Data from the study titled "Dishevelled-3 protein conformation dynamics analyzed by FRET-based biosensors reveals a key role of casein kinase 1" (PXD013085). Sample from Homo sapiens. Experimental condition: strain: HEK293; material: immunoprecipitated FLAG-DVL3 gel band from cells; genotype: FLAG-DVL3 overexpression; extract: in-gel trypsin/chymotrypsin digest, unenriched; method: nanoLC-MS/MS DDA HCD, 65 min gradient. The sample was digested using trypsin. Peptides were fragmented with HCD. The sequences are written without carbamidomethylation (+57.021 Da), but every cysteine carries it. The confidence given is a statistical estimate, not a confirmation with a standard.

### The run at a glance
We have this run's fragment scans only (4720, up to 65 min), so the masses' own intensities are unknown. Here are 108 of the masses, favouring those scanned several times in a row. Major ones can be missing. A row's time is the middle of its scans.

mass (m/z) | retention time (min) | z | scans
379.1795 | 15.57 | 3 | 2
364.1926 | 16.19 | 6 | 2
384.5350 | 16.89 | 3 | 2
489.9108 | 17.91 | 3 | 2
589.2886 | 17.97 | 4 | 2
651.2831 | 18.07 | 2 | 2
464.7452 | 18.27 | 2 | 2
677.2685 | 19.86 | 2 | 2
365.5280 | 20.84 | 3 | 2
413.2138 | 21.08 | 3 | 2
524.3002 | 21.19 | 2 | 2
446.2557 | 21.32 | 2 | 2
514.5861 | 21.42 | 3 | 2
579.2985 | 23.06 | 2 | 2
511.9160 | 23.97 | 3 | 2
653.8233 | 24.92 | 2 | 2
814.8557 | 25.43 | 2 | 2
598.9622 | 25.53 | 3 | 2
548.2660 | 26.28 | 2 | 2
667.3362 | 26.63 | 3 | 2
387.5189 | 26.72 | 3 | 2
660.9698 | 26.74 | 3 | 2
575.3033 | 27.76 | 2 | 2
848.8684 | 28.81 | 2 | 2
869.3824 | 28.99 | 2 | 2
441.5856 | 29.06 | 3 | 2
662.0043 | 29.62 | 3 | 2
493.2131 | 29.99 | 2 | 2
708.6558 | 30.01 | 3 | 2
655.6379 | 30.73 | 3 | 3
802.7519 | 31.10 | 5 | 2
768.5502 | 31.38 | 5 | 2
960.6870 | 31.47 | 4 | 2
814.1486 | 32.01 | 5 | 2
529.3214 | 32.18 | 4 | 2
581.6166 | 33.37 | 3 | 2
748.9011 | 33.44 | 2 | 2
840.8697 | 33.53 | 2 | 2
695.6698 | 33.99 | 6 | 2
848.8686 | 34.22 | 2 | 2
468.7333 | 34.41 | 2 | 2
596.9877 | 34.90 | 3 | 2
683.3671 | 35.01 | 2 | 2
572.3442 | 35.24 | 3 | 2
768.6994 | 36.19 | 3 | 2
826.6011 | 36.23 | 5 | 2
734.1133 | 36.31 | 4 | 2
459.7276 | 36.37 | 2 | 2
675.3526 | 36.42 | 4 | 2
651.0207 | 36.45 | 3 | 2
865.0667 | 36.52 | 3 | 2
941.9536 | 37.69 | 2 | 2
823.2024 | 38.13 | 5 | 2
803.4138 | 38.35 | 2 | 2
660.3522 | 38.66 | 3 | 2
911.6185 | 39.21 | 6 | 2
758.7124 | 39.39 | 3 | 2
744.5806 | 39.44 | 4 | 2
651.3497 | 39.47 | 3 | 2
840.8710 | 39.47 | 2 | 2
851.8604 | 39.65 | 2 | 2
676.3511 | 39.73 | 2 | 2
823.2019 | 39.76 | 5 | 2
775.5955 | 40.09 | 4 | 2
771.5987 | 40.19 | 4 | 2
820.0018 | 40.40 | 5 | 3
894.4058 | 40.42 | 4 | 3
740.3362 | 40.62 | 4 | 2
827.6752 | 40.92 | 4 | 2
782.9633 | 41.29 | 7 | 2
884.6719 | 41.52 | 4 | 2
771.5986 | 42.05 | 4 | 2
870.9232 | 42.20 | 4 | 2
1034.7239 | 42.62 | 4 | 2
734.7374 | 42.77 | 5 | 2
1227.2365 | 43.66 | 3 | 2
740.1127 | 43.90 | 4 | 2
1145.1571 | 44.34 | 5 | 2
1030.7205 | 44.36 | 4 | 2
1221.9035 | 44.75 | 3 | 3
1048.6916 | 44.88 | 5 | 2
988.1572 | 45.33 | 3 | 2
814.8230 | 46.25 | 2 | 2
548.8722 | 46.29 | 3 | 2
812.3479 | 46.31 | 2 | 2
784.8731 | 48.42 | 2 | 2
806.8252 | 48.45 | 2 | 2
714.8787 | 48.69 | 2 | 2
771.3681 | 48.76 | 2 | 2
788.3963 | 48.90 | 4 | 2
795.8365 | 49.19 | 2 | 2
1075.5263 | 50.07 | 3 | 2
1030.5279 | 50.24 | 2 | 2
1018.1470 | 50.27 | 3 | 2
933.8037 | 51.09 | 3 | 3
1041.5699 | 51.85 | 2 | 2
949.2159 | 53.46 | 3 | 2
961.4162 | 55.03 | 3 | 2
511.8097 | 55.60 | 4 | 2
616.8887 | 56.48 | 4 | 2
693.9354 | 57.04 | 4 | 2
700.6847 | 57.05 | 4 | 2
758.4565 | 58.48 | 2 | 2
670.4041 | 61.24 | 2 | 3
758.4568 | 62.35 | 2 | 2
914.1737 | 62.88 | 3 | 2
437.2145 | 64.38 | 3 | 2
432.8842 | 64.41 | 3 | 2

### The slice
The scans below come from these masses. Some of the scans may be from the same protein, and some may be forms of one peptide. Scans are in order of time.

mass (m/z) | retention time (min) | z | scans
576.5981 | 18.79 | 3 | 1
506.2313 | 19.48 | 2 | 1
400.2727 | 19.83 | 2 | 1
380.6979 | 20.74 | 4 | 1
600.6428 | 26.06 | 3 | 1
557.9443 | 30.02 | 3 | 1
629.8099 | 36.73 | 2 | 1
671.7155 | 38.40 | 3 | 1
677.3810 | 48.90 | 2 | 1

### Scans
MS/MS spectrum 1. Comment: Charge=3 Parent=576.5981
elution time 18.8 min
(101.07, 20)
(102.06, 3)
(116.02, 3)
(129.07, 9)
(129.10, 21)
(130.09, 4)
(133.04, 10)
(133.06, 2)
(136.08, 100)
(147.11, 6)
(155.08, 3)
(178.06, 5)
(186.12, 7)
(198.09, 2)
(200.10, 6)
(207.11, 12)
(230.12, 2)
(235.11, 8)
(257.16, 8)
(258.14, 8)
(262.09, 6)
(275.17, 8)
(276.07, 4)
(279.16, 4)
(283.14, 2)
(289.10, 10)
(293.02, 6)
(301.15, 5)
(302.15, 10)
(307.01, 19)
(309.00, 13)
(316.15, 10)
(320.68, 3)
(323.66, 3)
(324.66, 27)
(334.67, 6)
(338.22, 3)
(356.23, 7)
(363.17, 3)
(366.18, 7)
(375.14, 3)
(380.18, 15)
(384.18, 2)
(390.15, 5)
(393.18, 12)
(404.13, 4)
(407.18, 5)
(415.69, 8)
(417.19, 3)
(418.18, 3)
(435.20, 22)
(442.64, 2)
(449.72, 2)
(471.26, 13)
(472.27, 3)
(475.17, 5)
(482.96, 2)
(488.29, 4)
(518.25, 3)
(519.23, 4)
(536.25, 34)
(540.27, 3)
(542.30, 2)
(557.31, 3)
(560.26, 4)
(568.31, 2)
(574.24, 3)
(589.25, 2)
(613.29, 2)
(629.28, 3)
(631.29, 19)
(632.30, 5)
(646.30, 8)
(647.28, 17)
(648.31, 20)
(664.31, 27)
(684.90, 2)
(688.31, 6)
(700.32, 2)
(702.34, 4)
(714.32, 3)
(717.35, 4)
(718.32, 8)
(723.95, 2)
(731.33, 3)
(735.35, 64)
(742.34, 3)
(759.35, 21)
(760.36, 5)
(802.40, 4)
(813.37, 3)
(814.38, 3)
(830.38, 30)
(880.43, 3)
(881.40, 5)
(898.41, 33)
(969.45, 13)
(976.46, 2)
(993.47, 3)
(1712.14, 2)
Putative peptide: AGKVDCQAYAQTCQK (very high)
Protein: DnaJ homolog subfamily C member 10 (DNAJC10, Q8IXB1)
Identified fragments:
y1: 147.11
y2: 275.17
y3: 435.20
y4: 536.25
y5: 664.31
y6: 735.35
y7: 898.41
y8: 969.45
b2: 129.07
b3: 257.16
b4: 356.23
b5: 471.26
b6: 631.29
b6^2: 316.15
b7: 759.35
b7^2: 380.18
b8: 830.38
b8^2: 415.69
y1-H2O: 129.10
y1-NH3: 130.09
y2-NH3: 258.14
y3-H2O: 417.19
y4-NH3: 519.23
y5-H2O: 646.30
y5-NH3: 647.28
y5-H2O^2: 323.66
y6-NH3: 718.32
b4-H2O: 338.22
b8-NH3^2: 407.18
a2: 101.07
int(GK): 186.12
int(QA): 200.10
int(AY-CO): 207.11
int(QT): 230.12
int(AY): 235.11
int(TC): 262.09
int(DC): 276.07
int(AQT-H2O): 283.14
int(CQ): 289.10
int(AQT): 301.15
int(VDC): 375.14
int(DCQ): 404.13
C(cam) immonium: 133.04
Y immonium: 136.08

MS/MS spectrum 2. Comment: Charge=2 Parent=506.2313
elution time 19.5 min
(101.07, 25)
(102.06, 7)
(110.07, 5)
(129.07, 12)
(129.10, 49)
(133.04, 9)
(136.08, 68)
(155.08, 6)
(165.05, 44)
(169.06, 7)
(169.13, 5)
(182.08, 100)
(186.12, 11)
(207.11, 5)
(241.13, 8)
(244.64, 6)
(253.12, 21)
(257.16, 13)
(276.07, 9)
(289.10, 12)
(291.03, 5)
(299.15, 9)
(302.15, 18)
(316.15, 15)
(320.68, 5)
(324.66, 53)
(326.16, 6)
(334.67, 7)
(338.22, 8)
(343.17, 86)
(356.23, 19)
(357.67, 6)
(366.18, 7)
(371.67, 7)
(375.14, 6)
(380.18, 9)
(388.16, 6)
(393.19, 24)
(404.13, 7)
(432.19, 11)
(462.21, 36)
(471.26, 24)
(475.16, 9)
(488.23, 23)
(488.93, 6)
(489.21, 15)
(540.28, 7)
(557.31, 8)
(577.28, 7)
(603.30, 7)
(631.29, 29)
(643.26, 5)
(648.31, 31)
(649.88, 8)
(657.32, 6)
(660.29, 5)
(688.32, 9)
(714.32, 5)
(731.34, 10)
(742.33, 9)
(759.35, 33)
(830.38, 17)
Compared with scan 1, this peptide measures about 716.32 Da lighter. Shared peaks include that scan's b3, b4, b5, b6, b6^2, b7, b7^2 and b8. Shifted by that mass: that scan's y7 to 182.08 (y1 here), y8 to 253.12 (y2 here).
Putative peptide: AGKVDCQAY (very high)
Protein: DnaJ homolog subfamily C member 10 (DNAJC10, Q8IXB1)
Identified fragments:
y1: 182.08
y2: 253.12
b2: 129.07
b3: 257.16
b4: 356.23
b5: 471.26
b6: 631.29
b6^2: 316.15
b7: 759.35
b7^2: 380.18
b8: 830.38
b4-H2O: 338.22
b7-NH3: 742.33
b7-NH3^2: 371.67
a2: 101.07
int(VDC): 375.14
int(DCQ): 404.13
int(DCQA): 475.16
C(cam) immonium: 133.04
Y immonium: 136.08

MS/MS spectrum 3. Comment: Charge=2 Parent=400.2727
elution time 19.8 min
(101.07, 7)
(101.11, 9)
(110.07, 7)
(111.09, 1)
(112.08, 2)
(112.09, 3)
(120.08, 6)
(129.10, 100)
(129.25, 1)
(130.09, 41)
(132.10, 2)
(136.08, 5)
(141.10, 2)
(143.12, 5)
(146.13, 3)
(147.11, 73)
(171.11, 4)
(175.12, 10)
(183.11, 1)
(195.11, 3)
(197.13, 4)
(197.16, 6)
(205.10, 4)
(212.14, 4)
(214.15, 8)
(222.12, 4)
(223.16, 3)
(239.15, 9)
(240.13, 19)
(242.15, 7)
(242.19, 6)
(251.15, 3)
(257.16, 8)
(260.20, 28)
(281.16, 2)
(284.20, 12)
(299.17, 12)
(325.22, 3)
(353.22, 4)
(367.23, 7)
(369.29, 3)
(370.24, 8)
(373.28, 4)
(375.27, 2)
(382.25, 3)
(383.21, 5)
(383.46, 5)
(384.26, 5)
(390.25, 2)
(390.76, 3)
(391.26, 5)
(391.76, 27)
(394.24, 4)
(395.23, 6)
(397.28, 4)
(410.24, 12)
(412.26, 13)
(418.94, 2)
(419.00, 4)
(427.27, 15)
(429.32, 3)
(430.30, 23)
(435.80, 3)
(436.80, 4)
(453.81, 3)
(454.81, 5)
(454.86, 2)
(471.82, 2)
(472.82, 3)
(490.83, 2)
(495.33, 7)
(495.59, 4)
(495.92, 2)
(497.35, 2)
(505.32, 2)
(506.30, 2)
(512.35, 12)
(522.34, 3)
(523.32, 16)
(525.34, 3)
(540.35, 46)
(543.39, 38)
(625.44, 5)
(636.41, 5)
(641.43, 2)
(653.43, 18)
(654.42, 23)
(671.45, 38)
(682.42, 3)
Putative peptide: KQGILLK (moderate); else KQIGLLK (very low)
Protein: Arf-GAP with GTPase, ANK repeat and PH domain-containing protein 3 (AGAP3, Q96P47) (or a close relative), if the peptide is right
Identified fragments for the leading candidate:
y1: 147.11
y2: 260.20
y3: 373.28
y5: 543.39
y6: 671.45
b2: 257.16
b4: 427.27
b5: 540.35
b6: 653.43
y1-H2O: 129.10
y1-NH3: 130.09
y2-H2O: 242.19
y6-NH3: 654.42
b2-H2O: 239.15
b2-NH3: 240.13
b4-NH3: 410.24
b5-H2O: 522.34
b5-NH3: 523.32
b6-NH3: 636.41
a1: 101.11
a5: 512.35
a6: 625.44
prec-NH3^2: 391.76
int(GI-CO): 143.12
int(GI): 171.11
int(GIL): 284.20
int(QGI): 299.17
int(GILL): 397.28
int(QGIL): 412.26
Q immonium: 101.07

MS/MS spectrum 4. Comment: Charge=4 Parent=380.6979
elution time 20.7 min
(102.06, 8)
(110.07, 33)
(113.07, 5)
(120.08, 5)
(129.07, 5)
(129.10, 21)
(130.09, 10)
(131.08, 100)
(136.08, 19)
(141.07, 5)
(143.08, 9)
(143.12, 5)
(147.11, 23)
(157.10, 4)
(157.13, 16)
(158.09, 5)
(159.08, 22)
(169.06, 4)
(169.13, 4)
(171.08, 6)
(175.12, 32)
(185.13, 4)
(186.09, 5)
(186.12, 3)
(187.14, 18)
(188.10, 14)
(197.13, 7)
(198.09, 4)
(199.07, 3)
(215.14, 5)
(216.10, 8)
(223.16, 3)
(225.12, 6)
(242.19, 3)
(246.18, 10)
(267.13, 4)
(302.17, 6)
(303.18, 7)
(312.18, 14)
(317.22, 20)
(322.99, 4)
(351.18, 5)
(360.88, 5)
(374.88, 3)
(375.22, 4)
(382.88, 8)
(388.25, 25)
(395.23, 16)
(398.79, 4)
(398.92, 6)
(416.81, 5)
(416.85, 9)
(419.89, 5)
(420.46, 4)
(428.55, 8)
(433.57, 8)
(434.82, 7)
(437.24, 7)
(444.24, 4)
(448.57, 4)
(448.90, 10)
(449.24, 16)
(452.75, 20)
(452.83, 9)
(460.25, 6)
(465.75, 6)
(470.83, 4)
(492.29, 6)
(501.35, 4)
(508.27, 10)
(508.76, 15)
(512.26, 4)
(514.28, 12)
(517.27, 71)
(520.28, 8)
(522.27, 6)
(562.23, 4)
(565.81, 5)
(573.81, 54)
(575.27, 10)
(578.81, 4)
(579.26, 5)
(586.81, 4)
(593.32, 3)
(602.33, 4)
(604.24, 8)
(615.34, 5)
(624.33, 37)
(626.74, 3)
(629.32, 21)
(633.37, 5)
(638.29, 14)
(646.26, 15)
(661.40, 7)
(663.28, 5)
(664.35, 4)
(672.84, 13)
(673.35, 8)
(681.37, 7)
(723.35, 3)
Putative peptide: SANTLEDRLAHHR (very high)
Protein: DnaJ homolog subfamily C member 10 (DNAJC10, Q8IXB1)
Identified fragments:
y1: 175.12
y2: 312.18
y3: 449.24
y3^2: 225.12
y4: 520.28
y5: 633.37
y6^2: 395.23
y7^2: 452.75
y7^3: 302.17
y8^2: 517.27
y9^2: 573.81
y9^3: 382.88
y10^2: 624.33
y11^2: 681.37
b2: 159.08
y1-NH3: 158.09
y7-NH3^2: 444.24
y8-H2O^2: 508.27
y8-NH3^2: 508.76
y10-H2O^2: 615.34
y11-NH3^2: 672.84
b2-H2O: 141.07
a2: 131.08
int(LA-CO): 157.13
int(LA): 185.13
int(AN): 186.09
int(TL-CO): 187.14
int(NT-CO): 188.10
int(TL-H2O): 197.13
int(NT-H2O): 198.09
int(TL): 215.14
int(NT): 216.10
E immonium: 102.06
H immonium: 110.07

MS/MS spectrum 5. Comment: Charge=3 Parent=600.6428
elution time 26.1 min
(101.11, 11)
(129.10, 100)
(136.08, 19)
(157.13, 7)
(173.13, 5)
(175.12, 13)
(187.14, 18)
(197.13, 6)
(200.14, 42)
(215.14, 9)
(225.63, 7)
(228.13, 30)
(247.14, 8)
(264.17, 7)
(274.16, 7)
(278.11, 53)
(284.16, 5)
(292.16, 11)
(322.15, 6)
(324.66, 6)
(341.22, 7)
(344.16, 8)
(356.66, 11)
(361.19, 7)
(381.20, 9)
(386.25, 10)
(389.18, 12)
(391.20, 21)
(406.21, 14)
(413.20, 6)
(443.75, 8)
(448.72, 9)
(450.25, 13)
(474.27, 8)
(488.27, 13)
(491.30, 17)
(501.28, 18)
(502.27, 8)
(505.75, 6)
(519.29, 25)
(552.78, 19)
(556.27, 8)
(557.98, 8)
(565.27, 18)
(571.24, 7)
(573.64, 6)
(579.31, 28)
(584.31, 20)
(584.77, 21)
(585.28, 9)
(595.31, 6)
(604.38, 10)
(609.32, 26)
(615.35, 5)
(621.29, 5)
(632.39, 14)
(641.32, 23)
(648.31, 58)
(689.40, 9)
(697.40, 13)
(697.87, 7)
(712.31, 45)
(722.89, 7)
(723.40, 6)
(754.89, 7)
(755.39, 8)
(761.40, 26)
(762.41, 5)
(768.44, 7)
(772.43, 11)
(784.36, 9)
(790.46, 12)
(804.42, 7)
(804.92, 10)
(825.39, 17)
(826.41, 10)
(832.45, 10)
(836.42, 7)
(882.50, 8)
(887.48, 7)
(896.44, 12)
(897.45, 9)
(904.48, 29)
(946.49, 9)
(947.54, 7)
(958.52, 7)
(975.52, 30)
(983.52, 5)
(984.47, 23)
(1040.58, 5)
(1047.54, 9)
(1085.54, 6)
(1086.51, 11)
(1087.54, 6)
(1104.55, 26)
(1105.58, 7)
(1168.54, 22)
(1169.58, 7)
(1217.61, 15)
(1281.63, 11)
Putative peptide: KYNILGTNAIM(ox)DKM(ox)R (very high)
Protein: Heterogeneous nuclear ribonucleoprotein U-like protein 1 (HNRNPUL1, Q9BUJ2)
Identified fragments:
y1: 175.12
y2: 322.15
y3: 450.25
y3^2: 225.63
y4: 565.27
y5: 712.31
y5^2: 356.66
y6: 825.39
y6^2: 413.20
y7: 896.44
y7^2: 448.72
y8^2: 505.75
y9^2: 556.27
y10: 1168.54
y10^2: 584.77
y11: 1281.63
y11^2: 641.32
y12^2: 697.87
y13^2: 754.89
y14^2: 836.42
b2: 292.16
b3: 406.21
b4: 519.29
b5: 632.39
b6: 689.40
b7: 790.46
b8: 904.48
b9: 975.52
b9^2: 488.27
y3-CH4SO: 386.25
y5-CH4SO: 648.31
y5-CH4SO^2: 324.66
y6-CH4SO: 761.40
y6-CH4SO^2: 381.20
y10-CH4SO: 1104.55
y10-CH4SO^2: 552.78
b2-H2O: 274.16
b3-NH3: 389.18
b4-H2O: 501.28
b4-NH3: 502.27
b5-NH3: 615.35
b7-H2O: 772.43
b8-NH3: 887.48
b8-H2O^2: 443.75
b9-NH3: 958.52
b11-H2O^2: 609.32
a1: 101.11
a2: 264.17
a4: 491.30
a5: 604.38
a9: 947.54
prec-CH4SO^3: 579.31
int(NI-CO): 200.14
int(NI): 228.13
int(YN): 278.11
int(NIL): 341.22
int(GTNA): 344.16
int(YNI): 391.20
Y immonium: 136.08
y13^2 iso1: 755.39

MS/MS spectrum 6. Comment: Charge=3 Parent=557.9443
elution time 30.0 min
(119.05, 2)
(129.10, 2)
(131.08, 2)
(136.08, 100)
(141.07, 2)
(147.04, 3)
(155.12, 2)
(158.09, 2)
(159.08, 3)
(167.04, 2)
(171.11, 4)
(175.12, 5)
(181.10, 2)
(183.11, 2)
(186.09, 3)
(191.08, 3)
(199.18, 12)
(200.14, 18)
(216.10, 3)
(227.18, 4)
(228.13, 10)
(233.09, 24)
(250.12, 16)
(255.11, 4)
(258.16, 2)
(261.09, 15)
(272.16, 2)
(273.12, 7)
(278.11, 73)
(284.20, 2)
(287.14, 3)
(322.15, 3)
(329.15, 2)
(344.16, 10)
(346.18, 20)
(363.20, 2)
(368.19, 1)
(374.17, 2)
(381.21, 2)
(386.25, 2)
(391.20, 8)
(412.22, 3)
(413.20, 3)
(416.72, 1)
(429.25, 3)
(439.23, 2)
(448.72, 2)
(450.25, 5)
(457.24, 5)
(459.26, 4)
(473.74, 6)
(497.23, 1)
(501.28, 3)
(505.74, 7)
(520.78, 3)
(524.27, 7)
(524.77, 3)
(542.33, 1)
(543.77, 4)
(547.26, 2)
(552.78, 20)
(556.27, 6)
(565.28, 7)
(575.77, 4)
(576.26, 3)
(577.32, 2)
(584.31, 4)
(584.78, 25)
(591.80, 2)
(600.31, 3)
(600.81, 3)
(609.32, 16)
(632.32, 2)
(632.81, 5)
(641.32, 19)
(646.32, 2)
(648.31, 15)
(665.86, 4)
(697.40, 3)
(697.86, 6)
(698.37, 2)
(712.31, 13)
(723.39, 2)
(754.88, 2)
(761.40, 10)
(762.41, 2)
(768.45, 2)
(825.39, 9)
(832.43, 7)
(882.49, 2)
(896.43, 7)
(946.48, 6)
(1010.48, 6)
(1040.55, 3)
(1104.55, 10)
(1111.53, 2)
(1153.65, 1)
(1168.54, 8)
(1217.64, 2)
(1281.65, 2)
Against scan 5, this peptide measures about 128.10 Da lighter. Shared peaks include scan 5's y7^2, y8^2, y9^2, y10, y10^2, y11^2, y12^2 and y13^2. Moved by the same mass: that scan's b3 to 278.11 (b2 here), b4 to 391.20 (b3 here).
Putative peptide: YNILGTNAIM(ox)DKM(ox)R (very high)
Protein: Heterogeneous nuclear ribonucleoprotein U-like protein 1 (HNRNPUL1, Q9BUJ2)
Identified fragments:
y1: 175.12
y2: 322.15
y3: 450.25
y4: 565.28
y5: 712.31
y6: 825.39
y6^2: 413.20
y7: 896.43
y7^2: 448.72
y8: 1010.48
y8^2: 505.74
y9^2: 556.27
y10: 1168.54
y10^2: 584.78
y11^2: 641.32
y12^2: 697.86
y13^2: 754.88
b2: 278.11
b3: 391.20
y1-NH3: 158.09
y2-CH4SO: 258.16
y3-CH4SO: 386.25
y4-CH4SO: 501.28
y4-H2O: 547.26
y5-CH4SO: 648.31
y6-CH4SO: 761.40
y7-CH4SO: 832.43
y7-CH4SO^2: 416.72
y8-CH4SO: 946.48
y8-CH4SO^2: 473.74
y9-CH4SO^2: 524.27
y10-CH4SO: 1104.55
y10-CH4SO^2: 552.78
y10-H2O^2: 575.77
y10-NH3^2: 576.26
y11-CH4SO^2: 609.32
y11-H2O^2: 632.32
y11-NH3^2: 632.81
y12-CH4SO^2: 665.86
b2-NH3: 261.09
b3-NH3: 374.17
a2: 250.12
a3: 363.20
int(GT-CO): 131.08
int(GT-H2O): 141.07
int(GT): 159.08
int(LG): 171.11
int(NA): 186.09
int(IL-CO): 199.18
int(NI-CO): 200.14
int(TN): 216.10
int(IL): 227.18
int(NI): 228.13
int(GTN-H2O): 255.11
int(LGT): 272.16
int(GTN): 273.12
int(ILG): 284.20
int(TNA): 287.14
int(GTNA): 344.16
Y immonium: 136.08

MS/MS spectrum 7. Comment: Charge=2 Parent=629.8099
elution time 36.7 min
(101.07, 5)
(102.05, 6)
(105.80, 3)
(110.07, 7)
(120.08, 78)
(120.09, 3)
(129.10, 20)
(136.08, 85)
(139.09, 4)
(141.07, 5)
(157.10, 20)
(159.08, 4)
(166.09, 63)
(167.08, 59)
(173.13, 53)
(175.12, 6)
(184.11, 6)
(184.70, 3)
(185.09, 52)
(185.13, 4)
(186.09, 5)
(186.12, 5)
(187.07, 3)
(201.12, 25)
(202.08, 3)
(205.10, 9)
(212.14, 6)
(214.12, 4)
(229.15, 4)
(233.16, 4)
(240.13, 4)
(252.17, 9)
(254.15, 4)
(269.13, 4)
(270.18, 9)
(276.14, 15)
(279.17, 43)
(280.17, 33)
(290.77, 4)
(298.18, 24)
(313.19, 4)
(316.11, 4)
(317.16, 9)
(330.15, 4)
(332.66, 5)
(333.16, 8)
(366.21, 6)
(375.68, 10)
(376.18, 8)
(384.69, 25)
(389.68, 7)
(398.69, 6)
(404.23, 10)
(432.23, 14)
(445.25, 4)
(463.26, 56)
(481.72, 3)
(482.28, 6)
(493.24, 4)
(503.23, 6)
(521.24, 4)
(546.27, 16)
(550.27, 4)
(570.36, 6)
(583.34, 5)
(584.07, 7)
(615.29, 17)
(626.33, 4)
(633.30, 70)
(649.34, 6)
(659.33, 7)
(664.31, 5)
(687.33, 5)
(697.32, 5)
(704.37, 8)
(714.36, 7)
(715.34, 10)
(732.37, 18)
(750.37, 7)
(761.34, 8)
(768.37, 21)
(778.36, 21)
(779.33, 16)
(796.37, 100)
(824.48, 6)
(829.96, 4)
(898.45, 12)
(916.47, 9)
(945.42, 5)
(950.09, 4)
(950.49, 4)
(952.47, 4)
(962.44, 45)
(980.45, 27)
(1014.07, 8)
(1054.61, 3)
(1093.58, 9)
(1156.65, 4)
Putative peptide: M(ox)KGVNSYPSLF (very high)
Protein: DnaJ homolog subfamily C member 10 (DNAJC10, Q8IXB1)
Identified fragments:
y1: 166.09
y2: 279.17
y3: 366.21
y4: 463.26
y5: 626.33
b2: 276.14
b3: 333.16
b4: 432.23
b5: 546.27
b6: 633.30
b6^2: 317.16
b7: 796.37
b7^2: 398.69
b9: 980.45
y4-H2O: 445.25
y10-H2O: 1093.58
b2-CH4SO: 212.14
b6-H2O: 615.29
b7-CH4SO: 732.37
b7-H2O: 778.36
b7-NH3: 779.33
b7-H2O^2: 389.68
b9-H2O: 962.44
b9-H2O^2: 481.72
a4: 404.23
a7: 768.37
int(GV-CO): 129.10
int(GV): 157.10
int(PS-H2O): 167.08
int(SL-CO): 173.13
int(PS): 185.09
int(KG): 186.12
int(SL): 201.12
int(NS): 202.08
int(VN): 214.12
int(PSL-H2O): 280.17
int(PSL): 298.18
F immonium: 120.08
Y immonium: 136.08

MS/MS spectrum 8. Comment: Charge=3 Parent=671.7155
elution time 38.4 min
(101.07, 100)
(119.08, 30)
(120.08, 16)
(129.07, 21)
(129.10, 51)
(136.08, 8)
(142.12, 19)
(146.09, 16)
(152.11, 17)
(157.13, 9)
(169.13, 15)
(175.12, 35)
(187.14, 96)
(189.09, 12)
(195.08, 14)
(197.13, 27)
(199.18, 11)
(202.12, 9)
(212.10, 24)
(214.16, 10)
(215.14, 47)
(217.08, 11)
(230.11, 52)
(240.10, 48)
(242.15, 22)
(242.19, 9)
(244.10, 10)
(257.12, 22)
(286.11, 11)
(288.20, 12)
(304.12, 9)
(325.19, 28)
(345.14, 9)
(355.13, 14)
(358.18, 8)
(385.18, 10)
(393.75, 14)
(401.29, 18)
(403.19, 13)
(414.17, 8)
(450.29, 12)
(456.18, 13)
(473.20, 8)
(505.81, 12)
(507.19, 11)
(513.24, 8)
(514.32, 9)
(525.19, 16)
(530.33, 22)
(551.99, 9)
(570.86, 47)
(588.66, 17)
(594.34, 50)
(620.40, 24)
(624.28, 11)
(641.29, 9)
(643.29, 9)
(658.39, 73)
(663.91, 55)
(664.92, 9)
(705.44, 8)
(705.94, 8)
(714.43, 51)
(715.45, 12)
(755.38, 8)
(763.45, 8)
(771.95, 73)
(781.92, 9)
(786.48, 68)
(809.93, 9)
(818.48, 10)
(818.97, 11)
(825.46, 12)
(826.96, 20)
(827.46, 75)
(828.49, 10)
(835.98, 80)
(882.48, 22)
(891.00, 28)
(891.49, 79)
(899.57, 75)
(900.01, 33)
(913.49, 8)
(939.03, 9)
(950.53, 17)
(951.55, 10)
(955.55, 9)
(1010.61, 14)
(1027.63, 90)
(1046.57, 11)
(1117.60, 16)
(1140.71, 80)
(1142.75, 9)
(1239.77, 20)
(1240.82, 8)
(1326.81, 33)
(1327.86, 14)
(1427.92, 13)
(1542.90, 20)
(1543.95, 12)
Putative peptide: LTQQDTSVLQLKQELLR (very high)
Protein: Dixin (DIXDC1, Q155Q3)
Identified fragments:
y1: 175.12
y2: 288.20
y3: 401.29
y4: 530.33
y5: 658.39
y6: 786.48
y6^2: 393.75
y7: 899.57
y7^2: 450.29
y8: 1027.63
y8^2: 514.32
y9: 1140.71
y9^2: 570.86
y10: 1239.77
y10^2: 620.40
y11: 1326.81
y11^2: 663.91
y12^2: 714.43
y13: 1542.90
y13^2: 771.95
y14^2: 835.98
y15^2: 900.01
y16^2: 950.53
b2: 215.14
y8-NH3: 1010.61
y14-H2O^2: 826.96
y14-NH3^2: 827.46
y15-H2O^2: 891.00
y15-NH3^2: 891.49
b2-H2O: 197.13
b3-H2O: 325.19
a2: 187.14
int(TS): 189.09
int(TQ-CO): 202.12
int(TQ-H2O): 212.10
int(LQ-CO): 214.16
int(DT): 217.08
int(TQ): 230.11
int(LQ): 242.15
int(LK): 242.19
int(QD): 244.10
int(QQ): 257.12
int(DTS-H2O): 286.11
int(DTS): 304.12
int(QDT): 345.14
Q immonium: 101.07

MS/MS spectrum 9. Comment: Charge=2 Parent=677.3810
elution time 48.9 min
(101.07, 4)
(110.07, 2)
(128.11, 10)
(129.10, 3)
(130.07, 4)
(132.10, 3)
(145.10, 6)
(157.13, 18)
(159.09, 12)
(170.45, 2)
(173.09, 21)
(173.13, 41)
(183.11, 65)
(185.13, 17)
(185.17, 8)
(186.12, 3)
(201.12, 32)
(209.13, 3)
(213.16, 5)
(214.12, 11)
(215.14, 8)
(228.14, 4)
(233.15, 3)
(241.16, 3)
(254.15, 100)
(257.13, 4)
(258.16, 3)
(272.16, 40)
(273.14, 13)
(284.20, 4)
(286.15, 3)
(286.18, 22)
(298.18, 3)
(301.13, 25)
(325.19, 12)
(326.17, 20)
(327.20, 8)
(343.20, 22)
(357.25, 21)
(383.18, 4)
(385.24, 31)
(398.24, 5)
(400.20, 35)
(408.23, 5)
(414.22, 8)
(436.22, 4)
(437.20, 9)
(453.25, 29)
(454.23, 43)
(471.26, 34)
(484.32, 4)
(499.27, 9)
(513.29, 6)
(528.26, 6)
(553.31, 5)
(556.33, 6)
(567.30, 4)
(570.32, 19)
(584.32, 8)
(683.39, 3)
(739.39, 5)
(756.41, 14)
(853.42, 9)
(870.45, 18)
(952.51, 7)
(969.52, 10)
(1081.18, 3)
Putative peptide: unassigned

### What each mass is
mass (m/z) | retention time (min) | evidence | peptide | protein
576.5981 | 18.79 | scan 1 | AGKVDCQAYAQTCQK | DNAJC10
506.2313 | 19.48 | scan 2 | AGKVDCQAY | DNAJC10
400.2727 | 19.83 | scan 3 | KQGILLK (uncertain) | AGAP3 (or a close relative), if the peptide is right
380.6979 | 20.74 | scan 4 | SANTLEDRLAHHR | DNAJC10
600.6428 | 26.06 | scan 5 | KYNILGTNAIM(ox)DKM(ox)R | HNRNPUL1
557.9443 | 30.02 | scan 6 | YNILGTNAIM(ox)DKM(ox)R | HNRNPUL1
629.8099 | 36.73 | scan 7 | M(ox)KGVNSYPSLF | DNAJC10
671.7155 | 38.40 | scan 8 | LTQQDTSVLQLKQELLR | DIXDC1
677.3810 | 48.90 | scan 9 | unassigned | -

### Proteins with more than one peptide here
- Scans 1, 2, 4 and 7: 4 peptides of DnaJ homolog subfamily C member 10 (DNAJC10, Q8IXB1). These scans cover residues 195-205, 354-366 and 723-737 of its 793 residues.
- Scans 5 and 6: 2 peptides of Heterogeneous nuclear ribonucleoprotein U-like protein 1 (HNRNPUL1, Q9BUJ2). These scans cover residues 449-463 of its 856 residues.